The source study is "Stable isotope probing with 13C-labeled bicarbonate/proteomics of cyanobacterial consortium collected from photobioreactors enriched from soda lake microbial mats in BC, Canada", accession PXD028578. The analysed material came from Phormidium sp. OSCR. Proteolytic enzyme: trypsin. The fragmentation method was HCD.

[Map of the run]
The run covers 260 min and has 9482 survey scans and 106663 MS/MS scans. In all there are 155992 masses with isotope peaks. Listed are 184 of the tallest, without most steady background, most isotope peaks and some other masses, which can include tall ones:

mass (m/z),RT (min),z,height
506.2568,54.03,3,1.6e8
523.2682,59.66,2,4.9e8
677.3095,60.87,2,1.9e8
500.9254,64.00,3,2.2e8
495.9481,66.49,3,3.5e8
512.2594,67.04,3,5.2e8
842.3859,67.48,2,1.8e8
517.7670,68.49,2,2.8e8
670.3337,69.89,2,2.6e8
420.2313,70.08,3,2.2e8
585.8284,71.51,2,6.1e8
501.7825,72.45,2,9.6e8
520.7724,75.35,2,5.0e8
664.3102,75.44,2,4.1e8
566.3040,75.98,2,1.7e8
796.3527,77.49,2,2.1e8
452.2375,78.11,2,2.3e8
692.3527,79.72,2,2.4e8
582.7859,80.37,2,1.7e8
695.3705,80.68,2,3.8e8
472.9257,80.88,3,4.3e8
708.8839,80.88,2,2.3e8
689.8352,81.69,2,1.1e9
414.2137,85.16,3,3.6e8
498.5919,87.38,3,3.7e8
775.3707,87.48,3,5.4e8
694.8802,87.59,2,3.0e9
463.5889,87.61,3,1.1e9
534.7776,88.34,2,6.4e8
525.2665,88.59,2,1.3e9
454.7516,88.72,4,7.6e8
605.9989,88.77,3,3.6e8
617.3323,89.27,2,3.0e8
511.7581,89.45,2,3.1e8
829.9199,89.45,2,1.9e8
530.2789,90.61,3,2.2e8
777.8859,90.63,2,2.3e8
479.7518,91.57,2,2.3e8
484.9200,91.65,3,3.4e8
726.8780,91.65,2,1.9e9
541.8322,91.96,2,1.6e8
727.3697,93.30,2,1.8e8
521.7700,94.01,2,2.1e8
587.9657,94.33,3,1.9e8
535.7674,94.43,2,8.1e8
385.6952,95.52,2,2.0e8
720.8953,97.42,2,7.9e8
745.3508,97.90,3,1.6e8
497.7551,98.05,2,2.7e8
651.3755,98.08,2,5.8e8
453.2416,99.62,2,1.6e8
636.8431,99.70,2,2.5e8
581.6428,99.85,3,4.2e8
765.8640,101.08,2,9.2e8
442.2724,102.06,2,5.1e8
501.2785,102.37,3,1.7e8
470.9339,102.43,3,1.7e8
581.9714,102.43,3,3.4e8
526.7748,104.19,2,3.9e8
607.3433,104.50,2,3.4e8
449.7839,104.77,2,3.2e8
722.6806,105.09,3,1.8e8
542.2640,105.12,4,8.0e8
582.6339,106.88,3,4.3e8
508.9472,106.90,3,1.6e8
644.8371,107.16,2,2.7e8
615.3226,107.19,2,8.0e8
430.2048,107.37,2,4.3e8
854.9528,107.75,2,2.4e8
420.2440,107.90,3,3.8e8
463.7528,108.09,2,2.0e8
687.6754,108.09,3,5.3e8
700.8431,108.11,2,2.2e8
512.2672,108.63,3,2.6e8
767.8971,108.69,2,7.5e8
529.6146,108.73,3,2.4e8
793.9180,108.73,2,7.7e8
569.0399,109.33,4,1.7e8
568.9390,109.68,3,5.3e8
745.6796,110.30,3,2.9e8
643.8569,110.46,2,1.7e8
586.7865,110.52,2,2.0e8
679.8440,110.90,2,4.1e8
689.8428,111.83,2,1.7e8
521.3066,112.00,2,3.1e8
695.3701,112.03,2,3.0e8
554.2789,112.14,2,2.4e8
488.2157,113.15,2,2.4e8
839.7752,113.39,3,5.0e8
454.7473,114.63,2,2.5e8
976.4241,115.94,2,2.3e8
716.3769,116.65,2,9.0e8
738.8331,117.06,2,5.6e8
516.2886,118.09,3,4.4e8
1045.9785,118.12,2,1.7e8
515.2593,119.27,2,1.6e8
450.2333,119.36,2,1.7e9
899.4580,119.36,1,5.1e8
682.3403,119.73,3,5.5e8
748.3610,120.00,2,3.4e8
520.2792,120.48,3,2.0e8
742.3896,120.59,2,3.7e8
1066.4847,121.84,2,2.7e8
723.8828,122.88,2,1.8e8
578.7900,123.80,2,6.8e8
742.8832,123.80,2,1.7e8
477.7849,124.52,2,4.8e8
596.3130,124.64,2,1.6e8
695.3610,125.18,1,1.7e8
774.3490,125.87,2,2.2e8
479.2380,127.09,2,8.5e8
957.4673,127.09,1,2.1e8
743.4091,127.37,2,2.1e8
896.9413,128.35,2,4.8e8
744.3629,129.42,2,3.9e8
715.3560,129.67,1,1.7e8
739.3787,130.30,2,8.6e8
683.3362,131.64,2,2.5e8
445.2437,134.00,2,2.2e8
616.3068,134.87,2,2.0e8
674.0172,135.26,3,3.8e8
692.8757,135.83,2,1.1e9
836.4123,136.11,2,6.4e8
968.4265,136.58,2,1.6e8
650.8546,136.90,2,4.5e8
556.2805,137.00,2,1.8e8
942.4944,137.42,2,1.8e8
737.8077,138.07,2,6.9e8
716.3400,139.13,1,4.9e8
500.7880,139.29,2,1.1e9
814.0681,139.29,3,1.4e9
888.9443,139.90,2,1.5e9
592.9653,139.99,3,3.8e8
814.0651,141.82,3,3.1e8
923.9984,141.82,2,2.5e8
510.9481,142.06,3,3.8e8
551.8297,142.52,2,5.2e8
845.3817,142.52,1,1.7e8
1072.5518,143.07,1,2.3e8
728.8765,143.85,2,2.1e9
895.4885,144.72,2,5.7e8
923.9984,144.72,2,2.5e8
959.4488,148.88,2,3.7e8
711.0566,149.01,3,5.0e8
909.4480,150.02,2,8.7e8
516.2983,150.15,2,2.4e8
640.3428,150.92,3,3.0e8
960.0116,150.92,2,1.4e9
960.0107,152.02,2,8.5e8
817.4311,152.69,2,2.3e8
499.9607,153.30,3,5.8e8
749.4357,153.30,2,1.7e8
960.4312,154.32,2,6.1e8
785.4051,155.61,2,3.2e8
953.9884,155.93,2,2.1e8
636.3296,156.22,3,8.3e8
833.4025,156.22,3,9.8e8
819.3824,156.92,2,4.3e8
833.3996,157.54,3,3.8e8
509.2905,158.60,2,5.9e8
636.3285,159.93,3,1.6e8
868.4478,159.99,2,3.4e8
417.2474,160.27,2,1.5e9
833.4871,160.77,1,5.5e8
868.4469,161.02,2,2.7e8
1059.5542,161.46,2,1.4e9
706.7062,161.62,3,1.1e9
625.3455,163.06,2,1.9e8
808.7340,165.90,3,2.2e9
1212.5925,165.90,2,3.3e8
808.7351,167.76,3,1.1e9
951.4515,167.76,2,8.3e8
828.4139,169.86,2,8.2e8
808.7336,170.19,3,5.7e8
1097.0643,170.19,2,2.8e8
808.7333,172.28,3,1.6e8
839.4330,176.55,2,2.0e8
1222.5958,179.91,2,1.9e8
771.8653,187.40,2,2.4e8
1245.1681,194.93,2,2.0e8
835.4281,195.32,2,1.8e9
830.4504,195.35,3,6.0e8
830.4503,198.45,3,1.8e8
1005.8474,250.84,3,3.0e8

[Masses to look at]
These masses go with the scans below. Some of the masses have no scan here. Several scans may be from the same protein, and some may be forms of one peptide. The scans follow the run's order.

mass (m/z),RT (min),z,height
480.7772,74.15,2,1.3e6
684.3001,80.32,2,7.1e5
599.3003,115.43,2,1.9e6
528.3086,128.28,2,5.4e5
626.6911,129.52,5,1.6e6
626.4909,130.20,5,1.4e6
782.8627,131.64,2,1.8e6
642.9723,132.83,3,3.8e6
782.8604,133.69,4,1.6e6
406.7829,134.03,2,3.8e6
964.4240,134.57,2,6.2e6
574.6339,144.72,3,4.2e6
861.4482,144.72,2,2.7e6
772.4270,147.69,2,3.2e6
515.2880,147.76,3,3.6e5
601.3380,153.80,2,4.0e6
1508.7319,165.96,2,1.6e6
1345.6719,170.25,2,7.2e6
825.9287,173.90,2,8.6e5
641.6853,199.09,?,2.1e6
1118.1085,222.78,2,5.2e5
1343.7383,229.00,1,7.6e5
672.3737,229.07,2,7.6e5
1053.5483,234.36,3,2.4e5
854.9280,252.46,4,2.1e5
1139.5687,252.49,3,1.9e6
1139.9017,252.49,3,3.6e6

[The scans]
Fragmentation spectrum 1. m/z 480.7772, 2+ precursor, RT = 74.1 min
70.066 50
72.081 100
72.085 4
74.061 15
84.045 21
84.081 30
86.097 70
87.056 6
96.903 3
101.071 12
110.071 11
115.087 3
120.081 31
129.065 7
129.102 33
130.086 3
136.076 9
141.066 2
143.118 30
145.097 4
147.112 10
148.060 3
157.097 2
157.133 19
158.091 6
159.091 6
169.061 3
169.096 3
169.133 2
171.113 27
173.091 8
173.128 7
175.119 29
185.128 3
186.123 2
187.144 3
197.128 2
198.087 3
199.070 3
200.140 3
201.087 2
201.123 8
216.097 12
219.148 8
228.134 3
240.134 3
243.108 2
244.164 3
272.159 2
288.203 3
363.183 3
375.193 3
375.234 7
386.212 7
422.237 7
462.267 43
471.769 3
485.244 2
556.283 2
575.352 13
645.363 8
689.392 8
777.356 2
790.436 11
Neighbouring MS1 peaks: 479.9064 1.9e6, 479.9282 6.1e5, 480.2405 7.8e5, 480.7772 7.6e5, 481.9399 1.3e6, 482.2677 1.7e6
Peak labels: 72.081 [imm V], 74.061 [imm T], 86.097 [imm L/I], 87.056 [imm N], 143.118 [a2], 145.097 [internal AT-CO], 158.091 [y1-NH3], 171.113 [b2], 173.091 [internal AT], 173.128 [internal IS-CO], 175.119 [y1], 198.087 [internal TN-H2O], 200.140 [internal NI-CO], 201.123 [internal IS], 216.097 [internal TN], 228.134 [internal NI], 244.164 [a3], 272.159 [b3], 288.203 [y2], 375.234 [y3], 422.237 [y8-H2O(2+)], 462.267 [y4], 471.769 [precursor-H2O(2+)], 575.352 [y5], 689.392 [y6], 790.436 [y7]
Call: VATNISSLR
Estimated probability: 99%

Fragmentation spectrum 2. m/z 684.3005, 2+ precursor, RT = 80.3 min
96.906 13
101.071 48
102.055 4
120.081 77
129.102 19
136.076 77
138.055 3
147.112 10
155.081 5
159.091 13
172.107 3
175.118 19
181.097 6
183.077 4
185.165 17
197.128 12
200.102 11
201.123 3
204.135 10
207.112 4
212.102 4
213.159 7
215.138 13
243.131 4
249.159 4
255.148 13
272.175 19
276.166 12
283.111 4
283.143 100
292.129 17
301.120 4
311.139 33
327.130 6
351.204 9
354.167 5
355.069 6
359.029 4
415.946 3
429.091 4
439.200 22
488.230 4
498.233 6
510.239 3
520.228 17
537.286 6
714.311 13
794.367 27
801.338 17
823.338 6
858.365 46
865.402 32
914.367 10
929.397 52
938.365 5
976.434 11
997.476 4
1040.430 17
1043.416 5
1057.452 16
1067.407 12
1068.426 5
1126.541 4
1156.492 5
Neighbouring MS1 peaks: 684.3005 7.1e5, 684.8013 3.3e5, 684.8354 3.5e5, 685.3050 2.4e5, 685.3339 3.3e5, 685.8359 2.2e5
Peak labels: 101.071 [imm Q], 102.055 [imm E], 120.081 [imm F], 129.102 [y1-H2O], 136.076 [imm Y], 147.112 [y1], 172.107 [internal QA-CO], 200.102 [internal QA], 204.135 [y2], 283.143 [a2], 292.129 [internal YQ], 311.139 [b2], 351.204 [y3], 439.200 [b3], 498.233 [y4], 510.239 [b4], 520.228 [y10-H2O(2+)], 714.311 [y6], 794.367 [y8-CH4SO], 801.338 [y7], 858.365 [y8], 865.402 [y9-CH4SO], 929.397 [y9], 1040.430 [y10-NH3], 1057.452 [y10]
Call: FYQAGSSEM[Oxidation]FGK
Estimated probability: 99%

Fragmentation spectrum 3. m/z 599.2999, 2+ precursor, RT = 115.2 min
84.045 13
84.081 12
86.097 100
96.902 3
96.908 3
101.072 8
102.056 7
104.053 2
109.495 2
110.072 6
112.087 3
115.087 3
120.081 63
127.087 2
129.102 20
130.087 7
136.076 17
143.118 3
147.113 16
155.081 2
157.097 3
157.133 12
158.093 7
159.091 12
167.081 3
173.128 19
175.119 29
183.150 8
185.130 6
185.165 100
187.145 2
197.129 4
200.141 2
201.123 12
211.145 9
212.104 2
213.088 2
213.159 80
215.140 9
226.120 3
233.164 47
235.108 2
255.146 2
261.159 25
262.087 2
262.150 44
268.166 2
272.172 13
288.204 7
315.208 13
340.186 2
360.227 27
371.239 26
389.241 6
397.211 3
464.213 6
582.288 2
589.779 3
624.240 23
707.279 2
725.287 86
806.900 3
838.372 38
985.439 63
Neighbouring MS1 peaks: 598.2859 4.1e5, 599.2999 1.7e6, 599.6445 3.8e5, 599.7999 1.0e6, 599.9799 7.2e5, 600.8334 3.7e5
Peak labels: 86.097 [imm L/I], 112.087 [imm R-NH3], 120.081 [imm F], 158.093 [y1-NH3], 175.119 [y1], 185.165 [a2], 187.145 [internal IT-CO], 197.129 [internal IT-H2O], 213.159 [b2], 215.140 [internal IT], 233.164 [internal LF-CO], 261.159 [internal LF], 262.087 [internal TC[Carbamidomethyl]], 262.150 [y2], 360.227 [b3], 464.213 [y4], 624.240 [y5], 707.279 [y6-H2O], 725.287 [y6], 838.372 [y7], 985.439 [y8]
Call: VLFITC[Carbamidomethyl]SDSR
Estimated probability: 99%

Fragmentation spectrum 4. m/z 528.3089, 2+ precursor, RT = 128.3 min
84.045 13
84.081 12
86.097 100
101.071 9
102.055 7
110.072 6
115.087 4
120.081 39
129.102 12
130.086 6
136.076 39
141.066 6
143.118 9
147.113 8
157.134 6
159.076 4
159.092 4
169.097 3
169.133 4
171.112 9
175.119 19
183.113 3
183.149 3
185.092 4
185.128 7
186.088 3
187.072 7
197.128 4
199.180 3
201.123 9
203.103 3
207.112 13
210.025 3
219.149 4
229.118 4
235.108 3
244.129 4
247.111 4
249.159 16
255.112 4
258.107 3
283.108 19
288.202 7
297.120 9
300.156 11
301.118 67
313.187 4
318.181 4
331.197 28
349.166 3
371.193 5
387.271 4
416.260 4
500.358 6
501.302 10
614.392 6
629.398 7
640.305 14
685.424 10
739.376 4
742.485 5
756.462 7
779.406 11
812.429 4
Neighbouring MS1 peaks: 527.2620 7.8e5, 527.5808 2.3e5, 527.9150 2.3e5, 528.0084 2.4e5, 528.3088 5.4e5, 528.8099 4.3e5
Peak labels: 84.081 [imm K-NH3], 86.097 [imm L/I], 129.102 [y1-H2O], 130.086 [y1-NH3], 147.113 [y1], 159.076 [a2], 187.072 [b2], 300.156 [b3], 313.187 [y3-H2O], 331.197 [y3], 371.193 [b4], 501.302 [y5], 614.392 [y6], 685.424 [y7], 756.462 [y8]
Call: ADLAALGLPSK
Estimated probability: 99%

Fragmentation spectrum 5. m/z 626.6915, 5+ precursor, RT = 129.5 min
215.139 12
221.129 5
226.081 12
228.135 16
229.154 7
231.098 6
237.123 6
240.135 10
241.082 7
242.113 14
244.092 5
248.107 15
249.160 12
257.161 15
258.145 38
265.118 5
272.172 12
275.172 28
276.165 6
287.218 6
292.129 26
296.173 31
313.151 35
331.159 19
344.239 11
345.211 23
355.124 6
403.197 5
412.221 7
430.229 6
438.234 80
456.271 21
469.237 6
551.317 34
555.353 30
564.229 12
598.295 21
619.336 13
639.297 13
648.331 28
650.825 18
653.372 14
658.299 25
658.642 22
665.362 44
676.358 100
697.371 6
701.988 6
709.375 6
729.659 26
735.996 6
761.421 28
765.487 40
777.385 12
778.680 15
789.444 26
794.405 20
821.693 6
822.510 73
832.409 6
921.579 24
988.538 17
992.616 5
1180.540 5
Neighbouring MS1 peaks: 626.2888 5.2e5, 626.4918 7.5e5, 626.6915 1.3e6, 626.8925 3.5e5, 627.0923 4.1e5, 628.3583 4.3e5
Peak labels: 226.081 [internal EN-H2O], 228.135 [internal NL], 231.098 [internal TE], 244.092 [internal EN], 257.161 [y2-H2O], 258.145 [y2-NH3], 275.172 [y2], 276.165 [y4(2+)], 292.129 [internal YQ], 438.234 [y3], 456.271 [b3], 551.317 [y4], 619.336 [b4], 639.297 [b16(3+)], 648.331 [y5-NH3], 650.825 [b11(2+)], 658.299 [b17(3+)], 665.362 [y5], 676.358 [b5], 701.988 [b18(3+)], 777.385 [y6-NH3], 778.680 [b20(3+)], 789.444 [b6], 794.405 [y6], 821.693 [b21(3+)], 832.409 [b14(2+)]
Call: RIWYGIATSHDFESHDGMTEENLYQK with an M+2 precursor
Estimated probability: 95%

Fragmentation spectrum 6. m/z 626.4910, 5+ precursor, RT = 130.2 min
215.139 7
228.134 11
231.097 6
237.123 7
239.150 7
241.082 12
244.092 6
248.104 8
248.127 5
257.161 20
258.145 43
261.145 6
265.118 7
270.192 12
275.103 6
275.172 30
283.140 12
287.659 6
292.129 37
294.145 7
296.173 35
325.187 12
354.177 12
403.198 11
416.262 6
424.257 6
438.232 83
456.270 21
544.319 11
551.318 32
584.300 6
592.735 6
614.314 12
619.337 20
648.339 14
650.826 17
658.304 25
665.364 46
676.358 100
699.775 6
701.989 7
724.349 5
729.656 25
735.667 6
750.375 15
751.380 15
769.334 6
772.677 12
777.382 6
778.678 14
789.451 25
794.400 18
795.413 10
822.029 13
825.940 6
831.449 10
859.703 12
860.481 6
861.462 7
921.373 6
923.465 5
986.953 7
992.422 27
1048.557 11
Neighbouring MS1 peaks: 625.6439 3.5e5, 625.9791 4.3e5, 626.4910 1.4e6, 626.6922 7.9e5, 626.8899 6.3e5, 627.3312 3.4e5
Peak labels: 228.134 [internal NL], 231.097 [internal TE], 244.092 [internal EN], 257.161 [y2-H2O], 258.145 [y2-NH3], 270.192 [b2], 275.172 [y2], 292.129 [internal YQ], 438.232 [y3], 456.270 [b3], 551.318 [y4], 584.300 [b10-H2O(2+)], 619.337 [b4], 648.339 [y5-NH3], 650.826 [b11(2+)], 658.304 [b17(3+)], 665.364 [y5], 676.358 [b5], 701.989 [b18(3+)], 724.349 [b12(2+)], 735.667 [b19(3+)], 777.382 [y6-NH3], 778.678 [b20(3+)], 789.451 [b6], 794.400 [y6], 859.703 [b22(3+)], 860.481 [b7], 986.953 [b17(2+)], 1048.557 [b9]
Call: RIWYGIATSHDFESHDGMTEENLYQK with an M+1 precursor
Estimated probability: 99%

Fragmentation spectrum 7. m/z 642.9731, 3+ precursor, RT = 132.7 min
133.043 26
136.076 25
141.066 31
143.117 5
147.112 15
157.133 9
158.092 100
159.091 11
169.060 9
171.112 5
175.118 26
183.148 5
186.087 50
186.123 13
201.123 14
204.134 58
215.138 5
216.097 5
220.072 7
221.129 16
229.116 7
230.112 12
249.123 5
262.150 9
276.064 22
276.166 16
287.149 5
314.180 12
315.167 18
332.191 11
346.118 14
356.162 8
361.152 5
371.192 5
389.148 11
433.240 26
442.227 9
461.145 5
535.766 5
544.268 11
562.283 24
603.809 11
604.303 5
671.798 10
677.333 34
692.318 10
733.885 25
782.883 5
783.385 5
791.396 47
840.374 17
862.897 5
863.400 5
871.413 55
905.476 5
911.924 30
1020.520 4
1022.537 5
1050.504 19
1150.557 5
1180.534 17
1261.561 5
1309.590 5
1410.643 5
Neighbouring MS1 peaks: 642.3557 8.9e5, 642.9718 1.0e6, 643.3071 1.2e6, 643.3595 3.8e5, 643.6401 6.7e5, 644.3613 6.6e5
Peak labels: no assignments
Call: unassigned

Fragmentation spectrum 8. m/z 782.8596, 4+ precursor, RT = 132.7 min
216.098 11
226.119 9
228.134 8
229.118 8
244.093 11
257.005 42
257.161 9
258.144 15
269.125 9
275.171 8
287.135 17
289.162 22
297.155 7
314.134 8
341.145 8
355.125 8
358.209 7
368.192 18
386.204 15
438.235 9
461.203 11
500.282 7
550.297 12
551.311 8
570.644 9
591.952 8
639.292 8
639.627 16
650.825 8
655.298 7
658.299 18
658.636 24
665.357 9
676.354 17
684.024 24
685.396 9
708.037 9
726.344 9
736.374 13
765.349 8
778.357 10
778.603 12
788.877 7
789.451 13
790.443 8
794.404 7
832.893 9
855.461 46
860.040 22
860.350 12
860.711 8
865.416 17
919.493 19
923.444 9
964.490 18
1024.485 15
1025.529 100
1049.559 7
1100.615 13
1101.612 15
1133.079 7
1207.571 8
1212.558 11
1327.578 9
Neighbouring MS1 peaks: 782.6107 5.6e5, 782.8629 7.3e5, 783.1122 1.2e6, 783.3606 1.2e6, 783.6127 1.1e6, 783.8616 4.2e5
Peak labels: 257.161 [y2-H2O], 258.144 [y2-NH3], 275.171 [y2], 438.235 [y3], 551.311 [y4], 639.292 [b16(3+)], 639.627 [b16(3+)+i], 650.825 [b11(2+)], 655.298 [y11-H2O(2+)], 658.299 [b17(3+)], 658.636 [b17(3+)+i], 665.357 [y5], 676.354 [b5], 778.357 [precursor-NH3(4+)], 778.603 [precursor-NH3(4+)+i], 788.877 [b13(2+)], 789.451 [b6], 794.404 [y6], 923.444 [y7], 1024.485 [y8], 1212.558 [y10], 1327.578 [y11]
Call: RIWYGIATSHDFESHDGMTEENLYQK with an M+1 precursor
Estimated probability: 99%

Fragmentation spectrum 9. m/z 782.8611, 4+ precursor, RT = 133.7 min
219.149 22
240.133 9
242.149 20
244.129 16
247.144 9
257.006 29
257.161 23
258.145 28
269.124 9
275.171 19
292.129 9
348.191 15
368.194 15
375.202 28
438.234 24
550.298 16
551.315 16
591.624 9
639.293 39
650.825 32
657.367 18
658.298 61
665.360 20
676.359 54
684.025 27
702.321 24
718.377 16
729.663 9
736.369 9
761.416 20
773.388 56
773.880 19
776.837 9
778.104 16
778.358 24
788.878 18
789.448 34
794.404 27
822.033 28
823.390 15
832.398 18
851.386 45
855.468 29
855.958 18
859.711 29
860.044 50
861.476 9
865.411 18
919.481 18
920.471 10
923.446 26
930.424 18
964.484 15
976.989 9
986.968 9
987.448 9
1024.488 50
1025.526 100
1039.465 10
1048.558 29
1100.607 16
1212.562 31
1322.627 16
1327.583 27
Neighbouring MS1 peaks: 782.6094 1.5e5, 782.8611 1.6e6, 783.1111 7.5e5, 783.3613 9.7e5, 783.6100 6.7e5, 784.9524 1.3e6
Peak labels: 242.149 [internal GIA], 257.161 [y2-H2O], 258.145 [y2-NH3], 275.171 [y2], 292.129 [internal YQ], 438.234 [y3], 551.315 [y4], 639.293 [b16(3+)], 650.825 [b11(2+)], 658.298 [b17(3+)], 665.360 [y5], 676.359 [b5], 778.104 [precursor-H2O(4+)], 778.358 [precursor-NH3(4+)], 788.878 [b13(2+)], 789.448 [b6], 794.404 [y6], 823.390 [b14-H2O(2+)], 832.398 [b14(2+)], 859.711 [b22(3+)], 860.044 [b22(3+)+i], 923.446 [y7], 1024.488 [y8], 1048.558 [b9], 1212.562 [y10], 1327.583 [y11]
Call: RIWYGIATSHDFESHDGMTEENLYQK with an M+1 precursor
Estimated probability: 99%

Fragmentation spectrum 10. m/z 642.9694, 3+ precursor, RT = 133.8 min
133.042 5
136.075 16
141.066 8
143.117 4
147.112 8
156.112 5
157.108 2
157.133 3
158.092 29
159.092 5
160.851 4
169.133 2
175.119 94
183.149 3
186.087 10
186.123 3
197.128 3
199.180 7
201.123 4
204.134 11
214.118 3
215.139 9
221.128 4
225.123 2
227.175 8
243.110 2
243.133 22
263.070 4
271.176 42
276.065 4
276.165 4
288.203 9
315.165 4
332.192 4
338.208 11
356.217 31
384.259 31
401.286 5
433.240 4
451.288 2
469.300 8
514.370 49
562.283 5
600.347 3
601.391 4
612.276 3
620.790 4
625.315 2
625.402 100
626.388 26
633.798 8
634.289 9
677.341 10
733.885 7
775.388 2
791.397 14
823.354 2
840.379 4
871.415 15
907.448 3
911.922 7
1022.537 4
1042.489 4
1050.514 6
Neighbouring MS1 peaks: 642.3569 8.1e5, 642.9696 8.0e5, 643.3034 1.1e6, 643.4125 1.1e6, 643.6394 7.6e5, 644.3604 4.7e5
Peak labels: no assignments
Call: no reliable match

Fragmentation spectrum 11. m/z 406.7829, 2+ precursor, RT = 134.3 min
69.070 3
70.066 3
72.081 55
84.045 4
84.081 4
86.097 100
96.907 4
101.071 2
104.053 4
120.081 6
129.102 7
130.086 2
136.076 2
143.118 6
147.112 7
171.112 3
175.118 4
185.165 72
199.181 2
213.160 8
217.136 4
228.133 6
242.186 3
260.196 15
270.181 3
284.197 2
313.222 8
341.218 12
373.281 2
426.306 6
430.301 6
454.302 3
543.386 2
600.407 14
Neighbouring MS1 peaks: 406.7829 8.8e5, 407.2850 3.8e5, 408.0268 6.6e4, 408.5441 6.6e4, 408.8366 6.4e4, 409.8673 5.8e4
Peak labels: 72.081 [imm V], 84.081 [imm K-NH3], 86.097 [imm L/I], 129.102 [y1-H2O], 130.086 [y1-NH3], 143.118 [internal IG-CO], 147.112 [y1], 171.112 [internal IG], 185.165 [a2], 213.160 [b2], 228.133 [internal GIG], 242.186 [a3], 260.196 [y2], 270.181 [b3], 284.197 [internal IGI], 341.218 [internal IGIG], 373.281 [y3], 430.301 [y4], 543.386 [y5], 600.407 [y6]
Call: VIGIGILK
Estimated probability: 99%

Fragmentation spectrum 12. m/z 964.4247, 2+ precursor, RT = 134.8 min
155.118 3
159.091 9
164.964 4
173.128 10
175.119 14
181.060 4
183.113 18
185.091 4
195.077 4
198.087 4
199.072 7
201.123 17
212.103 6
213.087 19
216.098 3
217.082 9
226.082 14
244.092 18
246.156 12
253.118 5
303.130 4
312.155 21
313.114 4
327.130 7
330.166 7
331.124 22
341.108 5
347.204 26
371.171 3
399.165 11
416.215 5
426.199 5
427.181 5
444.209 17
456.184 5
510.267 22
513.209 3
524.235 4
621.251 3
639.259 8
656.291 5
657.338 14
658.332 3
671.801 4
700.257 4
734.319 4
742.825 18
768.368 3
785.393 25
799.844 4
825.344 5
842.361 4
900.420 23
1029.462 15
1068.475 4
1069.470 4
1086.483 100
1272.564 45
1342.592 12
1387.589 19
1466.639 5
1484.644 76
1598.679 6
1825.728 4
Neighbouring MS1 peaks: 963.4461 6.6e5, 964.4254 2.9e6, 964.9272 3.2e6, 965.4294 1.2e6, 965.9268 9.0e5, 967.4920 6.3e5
Peak labels: no assignments
Call: no reliable match

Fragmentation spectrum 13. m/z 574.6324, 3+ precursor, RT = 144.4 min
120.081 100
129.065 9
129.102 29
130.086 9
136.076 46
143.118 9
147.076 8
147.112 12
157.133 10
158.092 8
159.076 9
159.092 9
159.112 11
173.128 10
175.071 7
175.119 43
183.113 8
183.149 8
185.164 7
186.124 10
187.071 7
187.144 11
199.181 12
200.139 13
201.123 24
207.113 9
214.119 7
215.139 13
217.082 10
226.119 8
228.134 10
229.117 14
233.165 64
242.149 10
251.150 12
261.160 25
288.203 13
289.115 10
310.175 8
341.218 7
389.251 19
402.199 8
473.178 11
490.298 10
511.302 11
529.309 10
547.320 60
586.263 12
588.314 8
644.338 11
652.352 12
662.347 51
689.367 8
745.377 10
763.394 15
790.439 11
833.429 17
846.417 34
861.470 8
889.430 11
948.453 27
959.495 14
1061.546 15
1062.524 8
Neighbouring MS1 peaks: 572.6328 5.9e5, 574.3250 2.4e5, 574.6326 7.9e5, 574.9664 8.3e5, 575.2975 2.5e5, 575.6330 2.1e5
Peak labels: 120.081 [imm F], 136.076 [imm Y], 158.092 [y1-NH3], 159.076 [internal GT], 175.119 [y1], 186.124 [y3-H2O(2+)], 187.144 [internal LT-CO], 201.123 [internal DL-CO], 215.139 [internal LT], 217.082 [internal TD], 229.117 [internal DL], 233.165 [a2], 251.150 [internal LH], 261.160 [b2], 288.203 [y2], 389.251 [y3], 473.178 [internal HYGD], 490.298 [y4], 511.302 [b4], 529.309 [y5-H2O], 547.320 [y5], 644.338 [y6-H2O], 662.347 [y6], 745.377 [y7-H2O], 763.394 [y7], 846.417 [b7], 959.495 [b8]
Call: LFLHYGDLTDGTTLR
Estimated probability: 99%

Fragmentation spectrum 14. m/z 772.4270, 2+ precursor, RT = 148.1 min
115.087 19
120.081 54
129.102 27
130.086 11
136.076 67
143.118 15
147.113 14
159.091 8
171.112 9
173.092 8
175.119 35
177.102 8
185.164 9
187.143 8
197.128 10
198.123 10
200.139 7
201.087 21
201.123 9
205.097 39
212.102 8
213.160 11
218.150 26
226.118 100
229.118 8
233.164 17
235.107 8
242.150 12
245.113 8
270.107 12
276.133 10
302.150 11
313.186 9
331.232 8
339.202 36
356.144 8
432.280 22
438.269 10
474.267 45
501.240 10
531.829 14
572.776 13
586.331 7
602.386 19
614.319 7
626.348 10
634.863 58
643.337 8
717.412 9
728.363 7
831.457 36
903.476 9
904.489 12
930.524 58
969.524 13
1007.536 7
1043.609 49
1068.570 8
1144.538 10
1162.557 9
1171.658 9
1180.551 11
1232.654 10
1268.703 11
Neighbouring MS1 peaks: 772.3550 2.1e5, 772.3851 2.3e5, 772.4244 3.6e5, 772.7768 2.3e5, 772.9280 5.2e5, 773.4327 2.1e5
Peak labels: 120.081 [imm F], 129.102 [y1-H2O], 130.086 [y1-NH3], 143.118 [internal GI-CO], 147.113 [y1], 171.112 [internal GI], 177.102 [a2], 185.164 [internal IV-CO], 198.123 [internal PQ-CO], 200.139 [y2-H2O], 201.123 [y2-NH3], 205.097 [b2], 213.160 [internal IV], 218.150 [y2], 226.118 [internal PQ], 242.150 [internal QI], 276.133 [b3], 331.232 [y3], 339.202 [internal PQI], 432.280 [y4], 438.269 [internal PQIV], 501.240 [b5], 586.331 [y11(2+)], 602.386 [y6], 614.319 [b6], 626.348 [y12-NH3(2+)], 634.863 [y12(2+)], 717.412 [y7], 831.457 [y8], 930.524 [y9], 1043.609 [y10], 1171.658 [y11], 1268.703 [y12]
Call: FGAPQIVNDGITIAK
Estimated probability: 99%

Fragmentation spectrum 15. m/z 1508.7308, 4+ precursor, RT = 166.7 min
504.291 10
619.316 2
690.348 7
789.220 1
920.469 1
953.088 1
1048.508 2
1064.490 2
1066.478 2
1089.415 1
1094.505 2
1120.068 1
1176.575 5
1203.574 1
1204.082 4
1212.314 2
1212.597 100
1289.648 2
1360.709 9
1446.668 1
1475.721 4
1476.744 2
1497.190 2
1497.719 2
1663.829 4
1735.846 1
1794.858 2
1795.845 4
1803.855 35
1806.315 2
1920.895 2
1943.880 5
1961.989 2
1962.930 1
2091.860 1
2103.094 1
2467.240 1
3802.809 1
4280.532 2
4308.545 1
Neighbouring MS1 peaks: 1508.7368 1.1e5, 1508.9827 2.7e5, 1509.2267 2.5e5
Peak labels: no assignments
Call: no peptide assigned

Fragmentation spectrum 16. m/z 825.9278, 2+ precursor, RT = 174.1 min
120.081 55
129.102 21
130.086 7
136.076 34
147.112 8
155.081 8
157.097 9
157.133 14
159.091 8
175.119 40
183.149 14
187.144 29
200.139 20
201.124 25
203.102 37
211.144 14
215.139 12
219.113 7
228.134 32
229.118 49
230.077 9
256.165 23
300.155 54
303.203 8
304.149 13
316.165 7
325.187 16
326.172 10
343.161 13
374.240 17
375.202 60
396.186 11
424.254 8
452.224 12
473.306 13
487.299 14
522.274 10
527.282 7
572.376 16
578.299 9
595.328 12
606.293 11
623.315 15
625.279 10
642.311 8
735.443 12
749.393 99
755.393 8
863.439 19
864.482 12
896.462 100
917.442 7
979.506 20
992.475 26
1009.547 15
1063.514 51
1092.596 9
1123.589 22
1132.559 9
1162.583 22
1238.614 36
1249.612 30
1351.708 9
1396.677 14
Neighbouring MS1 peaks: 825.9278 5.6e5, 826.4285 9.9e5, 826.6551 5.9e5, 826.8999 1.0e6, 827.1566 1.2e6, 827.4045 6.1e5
Peak labels: 120.081 [imm F], 136.076 [imm Y], 175.119 [y1], 200.139 [internal NI-CO], 201.124 [a2], 228.134 [internal NI], 229.118 [b2], 230.077 [internal DN], 300.155 [b3], 343.161 [internal IDN], 375.202 [internal NIF], 452.224 [y3], 625.279 [b6-NH3], 642.311 [b6], 749.393 [y6], 755.393 [b7], 896.462 [y7], 1009.547 [y8], 1123.589 [y9], 1238.614 [y10], 1351.708 [y11]
Call: VEAIDNIFPSINYR
Estimated probability: 99%

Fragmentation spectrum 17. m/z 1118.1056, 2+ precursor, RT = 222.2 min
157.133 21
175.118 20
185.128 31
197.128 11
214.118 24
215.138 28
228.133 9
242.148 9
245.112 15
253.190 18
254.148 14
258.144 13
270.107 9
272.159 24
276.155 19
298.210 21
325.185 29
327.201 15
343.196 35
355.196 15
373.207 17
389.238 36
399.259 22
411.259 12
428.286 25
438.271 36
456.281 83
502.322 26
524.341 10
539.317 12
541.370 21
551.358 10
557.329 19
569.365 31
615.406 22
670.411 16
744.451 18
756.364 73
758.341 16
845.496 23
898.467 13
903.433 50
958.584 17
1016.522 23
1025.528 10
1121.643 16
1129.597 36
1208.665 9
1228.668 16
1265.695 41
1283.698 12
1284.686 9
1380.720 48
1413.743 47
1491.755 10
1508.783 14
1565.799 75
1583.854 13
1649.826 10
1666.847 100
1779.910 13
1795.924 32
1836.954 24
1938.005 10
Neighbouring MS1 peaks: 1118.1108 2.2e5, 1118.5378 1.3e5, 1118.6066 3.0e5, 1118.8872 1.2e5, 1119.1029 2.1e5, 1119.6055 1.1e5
Peak labels: 157.133 [a2], 185.128 [b2], 197.128 [internal IT-H2O], 215.138 [internal IT], 254.148 [internal ITG-H2O], 258.144 [y2-H2O], 272.159 [internal ITG], 276.155 [y2], 298.210 [b3], 373.207 [internal TGIT], 389.238 [y3], 399.259 [b4], 428.286 [a5], 438.271 [b5-H2O], 456.281 [b5], 502.322 [y4], 541.370 [a6], 551.358 [b6-H2O], 569.365 [b6], 615.406 [y5], 670.411 [b7], 845.496 [y7], 958.584 [y8], 1121.643 [y9], 1208.665 [y10], 1265.695 [y11], 1380.720 [y12], 1491.755 [y13-NH3], 1508.783 [y13], 1565.799 [y14], 1649.826 [y15-NH3], 1666.847 [y15], 1836.954 [y17], 1938.005 [y18]
Call: ALITGITGQDGSYLSE[Methyl]LLLEK
Estimated probability: 85%

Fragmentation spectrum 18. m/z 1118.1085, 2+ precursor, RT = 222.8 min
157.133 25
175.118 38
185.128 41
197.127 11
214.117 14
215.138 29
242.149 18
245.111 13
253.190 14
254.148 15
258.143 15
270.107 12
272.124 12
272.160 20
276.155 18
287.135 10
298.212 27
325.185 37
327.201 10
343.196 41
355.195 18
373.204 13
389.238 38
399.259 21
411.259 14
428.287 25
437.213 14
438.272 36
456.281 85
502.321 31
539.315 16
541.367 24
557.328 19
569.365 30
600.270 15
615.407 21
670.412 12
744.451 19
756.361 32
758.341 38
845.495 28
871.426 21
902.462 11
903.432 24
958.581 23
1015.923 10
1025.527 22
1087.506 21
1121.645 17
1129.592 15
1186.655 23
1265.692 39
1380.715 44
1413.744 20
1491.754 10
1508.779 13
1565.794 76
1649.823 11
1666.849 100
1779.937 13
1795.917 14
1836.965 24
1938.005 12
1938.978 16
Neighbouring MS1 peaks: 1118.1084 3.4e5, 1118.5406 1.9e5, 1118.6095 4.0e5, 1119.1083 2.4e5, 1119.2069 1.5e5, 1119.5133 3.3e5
Same precursor as scan 17. Recurring here: that scan's y9, y11, y12, y13, y14, y15, y17 and y18.
Peak labels: 157.133 [a2], 185.128 [b2], 197.127 [internal IT-H2O], 215.138 [internal IT], 254.148 [internal ITG-H2O], 258.143 [y2-H2O], 272.160 [internal ITG], 276.155 [y2], 287.135 [internal TGQ], 298.212 [b3], 373.204 [internal TGIT], 389.238 [y3], 399.259 [b4], 428.287 [a5], 438.272 [b5-H2O], 456.281 [b5], 502.321 [y4], 541.367 [a6], 569.365 [b6], 615.407 [y5], 670.412 [b7], 845.495 [y7], 958.581 [y8], 1121.645 [y9], 1265.692 [y11], 1380.715 [y12], 1491.754 [y13-NH3], 1508.779 [y13], 1565.794 [y14], 1649.823 [y15-NH3], 1666.849 [y15], 1779.937 [y16], 1836.965 [y17], 1938.005 [y18]
Call: ALITGITGQDGSYLSE[Methyl]LLLEK
Estimated probability: 85%

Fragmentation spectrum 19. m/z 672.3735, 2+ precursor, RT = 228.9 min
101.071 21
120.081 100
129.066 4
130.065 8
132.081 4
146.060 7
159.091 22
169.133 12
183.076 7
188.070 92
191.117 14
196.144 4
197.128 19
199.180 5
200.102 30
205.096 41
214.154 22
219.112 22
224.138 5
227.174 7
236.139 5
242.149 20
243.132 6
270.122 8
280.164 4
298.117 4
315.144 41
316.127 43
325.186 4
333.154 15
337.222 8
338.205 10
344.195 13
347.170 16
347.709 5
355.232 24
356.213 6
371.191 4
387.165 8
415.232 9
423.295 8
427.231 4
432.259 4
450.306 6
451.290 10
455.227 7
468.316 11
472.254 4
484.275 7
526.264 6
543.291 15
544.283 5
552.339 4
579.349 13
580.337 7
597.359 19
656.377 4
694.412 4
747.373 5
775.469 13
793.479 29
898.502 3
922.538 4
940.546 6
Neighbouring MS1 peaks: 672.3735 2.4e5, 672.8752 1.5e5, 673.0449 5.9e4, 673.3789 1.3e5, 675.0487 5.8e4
Peak labels: 101.071 [a1], 120.081 [imm F], 159.091 [imm W], 169.133 [internal PV-CO], 191.117 [internal FA-CO], 197.128 [internal PV], 199.180 [internal IL-CO], 200.102 [internal AQ], 205.096 [y1], 214.154 [a2], 219.112 [internal FA], 224.138 [b2-H2O], 227.174 [internal IL], 242.149 [b2], 243.132 [internal IE], 315.144 [y2-H2O], 316.127 [y2-NH3], 333.154 [y2], 337.222 [b3-H2O], 338.205 [b3-NH3], 344.195 [internal PVF], 347.170 [internal FAQ], 355.232 [b3], 387.165 [y3-NH3], 415.232 [internal PVFA], 450.306 [b4-H2O], 451.290 [b4-NH3], 468.316 [b4], 543.291 [internal PVFAQ], 579.349 [b5-H2O], 580.337 [b5-NH3], 597.359 [b5], 694.412 [b6], 747.373 [y6], 775.469 [b7-H2O], 793.479 [b7], 922.538 [b8-H2O], 940.546 [b8]
Call: QILIEPVFAQW
Estimated probability: 99%

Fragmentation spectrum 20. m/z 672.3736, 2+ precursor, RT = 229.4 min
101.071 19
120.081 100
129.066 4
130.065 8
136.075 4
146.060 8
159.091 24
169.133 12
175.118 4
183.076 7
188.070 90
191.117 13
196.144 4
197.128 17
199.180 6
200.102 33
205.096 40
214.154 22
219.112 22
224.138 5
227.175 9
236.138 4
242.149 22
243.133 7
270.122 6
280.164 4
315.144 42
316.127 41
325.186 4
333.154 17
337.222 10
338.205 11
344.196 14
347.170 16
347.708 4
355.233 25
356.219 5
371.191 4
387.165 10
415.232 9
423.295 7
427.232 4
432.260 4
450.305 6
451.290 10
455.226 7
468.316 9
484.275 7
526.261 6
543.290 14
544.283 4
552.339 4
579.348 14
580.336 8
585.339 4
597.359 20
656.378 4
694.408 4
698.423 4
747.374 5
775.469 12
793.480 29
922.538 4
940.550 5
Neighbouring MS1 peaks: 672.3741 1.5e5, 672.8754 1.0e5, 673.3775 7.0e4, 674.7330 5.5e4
Same precursor as scan 19. The peaks in common include scan 19's b4, b5, b6, b7, b8, y1, y2 and y6.
Peak labels: 101.071 [a1], 120.081 [imm F], 159.091 [imm W], 169.133 [internal PV-CO], 191.117 [internal FA-CO], 197.128 [internal PV], 199.180 [internal IL-CO], 200.102 [internal AQ], 205.096 [y1], 214.154 [a2], 219.112 [internal FA], 224.138 [b2-H2O], 227.175 [internal IL], 242.149 [b2], 243.133 [internal IE], 315.144 [y2-H2O], 316.127 [y2-NH3], 333.154 [y2], 337.222 [b3-H2O], 338.205 [b3-NH3], 344.196 [internal PVF], 347.170 [internal FAQ], 355.233 [b3], 356.219 [internal LIE], 387.165 [y3-NH3], 415.232 [internal PVFA], 450.305 [b4-H2O], 451.290 [b4-NH3], 468.316 [b4], 543.290 [internal PVFAQ], 579.348 [b5-H2O], 580.336 [b5-NH3], 597.359 [b5], 694.408 [b6], 747.374 [y6], 775.469 [b7-H2O], 793.480 [b7], 922.538 [b8-H2O], 940.550 [b8]
Call: QILIEPVFAQW
Estimated probability: 99%

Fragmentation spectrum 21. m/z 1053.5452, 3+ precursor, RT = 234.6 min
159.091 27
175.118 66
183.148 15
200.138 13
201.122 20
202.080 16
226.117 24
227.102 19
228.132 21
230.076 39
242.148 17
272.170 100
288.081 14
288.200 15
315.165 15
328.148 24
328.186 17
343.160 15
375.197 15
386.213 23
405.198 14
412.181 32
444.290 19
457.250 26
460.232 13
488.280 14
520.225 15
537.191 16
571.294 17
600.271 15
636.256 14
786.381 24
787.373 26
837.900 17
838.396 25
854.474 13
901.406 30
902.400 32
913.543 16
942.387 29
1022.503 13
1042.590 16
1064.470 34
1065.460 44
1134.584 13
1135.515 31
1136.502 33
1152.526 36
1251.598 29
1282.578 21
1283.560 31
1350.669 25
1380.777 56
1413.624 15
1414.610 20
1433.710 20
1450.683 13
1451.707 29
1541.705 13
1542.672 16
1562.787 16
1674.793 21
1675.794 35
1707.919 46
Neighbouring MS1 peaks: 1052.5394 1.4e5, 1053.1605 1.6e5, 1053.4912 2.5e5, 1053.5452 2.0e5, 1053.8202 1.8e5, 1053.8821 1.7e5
Peak labels: 175.118 [y1], 328.148 [internal TPE], 375.197 [y3], 488.280 [y4], 520.225 [b10(2+)], 854.474 [y15(2+)], 913.543 [y8], 942.387 [b9], 1042.590 [y9], 1152.526 [b11], 1251.598 [b12], 1350.669 [b13], 1380.777 [y12], 1433.710 [b14-H2O], 1451.707 [b14], 1707.919 [y15]
Call: SVADVMSHDPIVVTPETPIQEAIQIIAER
Estimated probability: 90%

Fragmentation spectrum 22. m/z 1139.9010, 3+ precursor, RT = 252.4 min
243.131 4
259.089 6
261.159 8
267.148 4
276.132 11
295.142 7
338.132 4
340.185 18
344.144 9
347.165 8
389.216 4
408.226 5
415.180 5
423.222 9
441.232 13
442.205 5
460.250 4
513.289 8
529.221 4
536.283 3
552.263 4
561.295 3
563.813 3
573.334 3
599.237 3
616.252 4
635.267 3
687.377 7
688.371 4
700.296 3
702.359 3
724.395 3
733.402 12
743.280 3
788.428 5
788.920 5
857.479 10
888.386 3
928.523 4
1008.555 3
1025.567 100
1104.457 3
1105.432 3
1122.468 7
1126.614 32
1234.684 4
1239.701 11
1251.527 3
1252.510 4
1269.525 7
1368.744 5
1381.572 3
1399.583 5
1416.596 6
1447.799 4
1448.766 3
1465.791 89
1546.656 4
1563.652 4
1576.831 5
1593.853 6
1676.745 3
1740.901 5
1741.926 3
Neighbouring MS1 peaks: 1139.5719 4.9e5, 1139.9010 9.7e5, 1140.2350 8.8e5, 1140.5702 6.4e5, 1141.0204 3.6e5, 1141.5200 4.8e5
Peak labels: 243.131 [internal EL], 261.159 [internal FL], 267.148 [internal FF-CO], 276.132 [internal QF], 295.142 [internal FF], 340.185 [internal PEL], 344.144 [b3], 347.165 [y3], 389.216 [internal LFQ], 408.226 [internal FFL], 415.180 [b4], 441.232 [internal PELT], 460.250 [y4], 513.289 [y10(2+)], 529.221 [b5], 536.283 [internal FLFQ], 563.813 [y11(2+)], 573.334 [y5], 616.252 [b6], 687.377 [y6], 724.395 [y14-H2O(2+)], 733.402 [y14(2+)], 743.280 [b8-NH3], 788.428 [y15-H2O(2+)], 788.920 [y15-NH3(2+)], 857.479 [y8], 928.523 [y9], 1008.555 [y10-NH3], 1025.567 [y10], 1104.457 [b11-H2O], 1105.432 [b11-NH3], 1122.468 [b11], 1126.614 [y11], 1239.701 [y12], 1251.527 [b12-H2O], 1252.510 [b12-NH3], 1269.525 [b12], 1368.744 [y13], 1399.583 [b13-NH3], 1416.596 [b13], 1447.799 [y14-H2O], 1448.766 [y14-NH3], 1465.791 [y14], 1546.656 [b14-NH3], 1563.652 [b14], 1576.831 [y15-NH3], 1593.853 [y15], 1676.745 [b15], 1740.901 [y16]
Call: DLDANSGSSQFFFFLFQPELTPAGLNLLDGR with an M+1 precursor
Estimated probability: 99%

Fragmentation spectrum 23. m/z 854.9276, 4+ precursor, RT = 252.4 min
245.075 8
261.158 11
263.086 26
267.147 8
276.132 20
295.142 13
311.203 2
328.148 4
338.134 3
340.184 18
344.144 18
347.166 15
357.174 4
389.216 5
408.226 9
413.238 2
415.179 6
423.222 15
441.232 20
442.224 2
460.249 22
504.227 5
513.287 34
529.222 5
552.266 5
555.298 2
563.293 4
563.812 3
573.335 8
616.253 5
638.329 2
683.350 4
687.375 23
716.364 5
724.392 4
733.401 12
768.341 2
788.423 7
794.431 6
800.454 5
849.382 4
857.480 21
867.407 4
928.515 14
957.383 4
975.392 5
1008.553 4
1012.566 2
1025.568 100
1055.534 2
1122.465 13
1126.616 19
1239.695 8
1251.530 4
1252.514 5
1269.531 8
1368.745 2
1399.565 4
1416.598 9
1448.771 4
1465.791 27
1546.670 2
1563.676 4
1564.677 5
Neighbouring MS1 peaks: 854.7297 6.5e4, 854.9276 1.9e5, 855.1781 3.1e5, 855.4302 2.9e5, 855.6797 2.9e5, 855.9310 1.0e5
Peak labels: 261.158 [internal FL], 267.147 [internal FF-CO], 276.132 [internal QF], 295.142 [internal FF], 340.184 [internal PEL], 344.144 [b3], 347.166 [y3], 389.216 [internal LFQ], 408.226 [internal FFL], 415.179 [b4], 441.232 [internal PELT], 460.249 [y4], 513.287 [y10(2+)], 529.222 [b5], 555.298 [y11-NH3(2+)], 563.812 [y11(2+)], 573.335 [y5], 616.253 [b6], 687.375 [y6], 724.392 [y14-H2O(2+)], 733.401 [y14(2+)], 788.423 [y15-H2O(2+)], 800.454 [y7], 857.480 [y8], 928.515 [y9], 957.383 [b10-H2O], 975.392 [b10], 1025.568 [y10], 1122.465 [b11], 1126.616 [y11], 1239.695 [y12], 1251.530 [b12-H2O], 1252.514 [b12-NH3], 1269.531 [b12], 1368.745 [y13], 1399.565 [b13-NH3], 1416.598 [b13], 1448.771 [y14-NH3], 1465.791 [y14], 1563.676 [b14], 1564.677 [b14+i]
Call: DLDANSGSSQFFFFLFQPELTPAGLNLLDGR
Estimated probability: 99%

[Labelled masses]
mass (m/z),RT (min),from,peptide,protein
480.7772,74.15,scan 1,VATNISSLR,-
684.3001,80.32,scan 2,FYQAGSSEM[Oxidation]FGK,a variant or close relative of gmd
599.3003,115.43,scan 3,VLFITC[Carbamidomethyl]SDSR,-
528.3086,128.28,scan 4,ADLAALGLPSK,-
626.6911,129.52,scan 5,RIWYGIATSHDFESHDGMTEENLYQK with an M+2 precursor,-
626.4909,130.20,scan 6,RIWYGIATSHDFESHDGMTEENLYQK with an M+1 precursor,-
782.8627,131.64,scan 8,RIWYGIATSHDFESHDGMTEENLYQK with an M+1 precursor,-
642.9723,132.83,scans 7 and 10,unknown,-
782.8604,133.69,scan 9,RIWYGIATSHDFESHDGMTEENLYQK with an M+1 precursor,-
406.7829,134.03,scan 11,VIGIGILK,-
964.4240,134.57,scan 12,unknown,-
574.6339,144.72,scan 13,LFLHYGDLTDGTTLR,gmd
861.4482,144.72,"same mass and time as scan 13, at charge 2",LFLHYGDLTDGTTLR,gmd
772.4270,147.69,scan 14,FGAPQIVNDGITIAK,-
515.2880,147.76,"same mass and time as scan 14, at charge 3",FGAPQIVNDGITIAK,-
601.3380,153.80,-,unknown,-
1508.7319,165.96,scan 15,unknown,-
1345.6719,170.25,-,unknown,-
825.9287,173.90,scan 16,VEAIDNIFPSINYR,-
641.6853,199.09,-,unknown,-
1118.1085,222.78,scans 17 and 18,ALITGITGQDGSYLSE[Methyl]LLLEK,gmd
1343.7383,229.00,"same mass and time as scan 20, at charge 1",QILIEPVFAQW,-
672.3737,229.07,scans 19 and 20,QILIEPVFAQW,-
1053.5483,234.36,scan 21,SVADVMSHDPIVVTPETPIQEAIQIIAER,-
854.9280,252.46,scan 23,DLDANSGSSQFFFFLFQPELTPAGLNLLDGR,-
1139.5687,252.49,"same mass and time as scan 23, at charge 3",DLDANSGSSQFFFFLFQPELTPAGLNLLDGR,-
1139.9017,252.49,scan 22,DLDANSGSSQFFFFLFQPELTPAGLNLLDGR with an M+1 precursor,-

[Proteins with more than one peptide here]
- Scans 2, 13, 17 and 18: 3 peptides of GDP-mannose 4,6-dehydratase (gmd, K9VFC4, Phormidium nigroviride) or of its close relatives.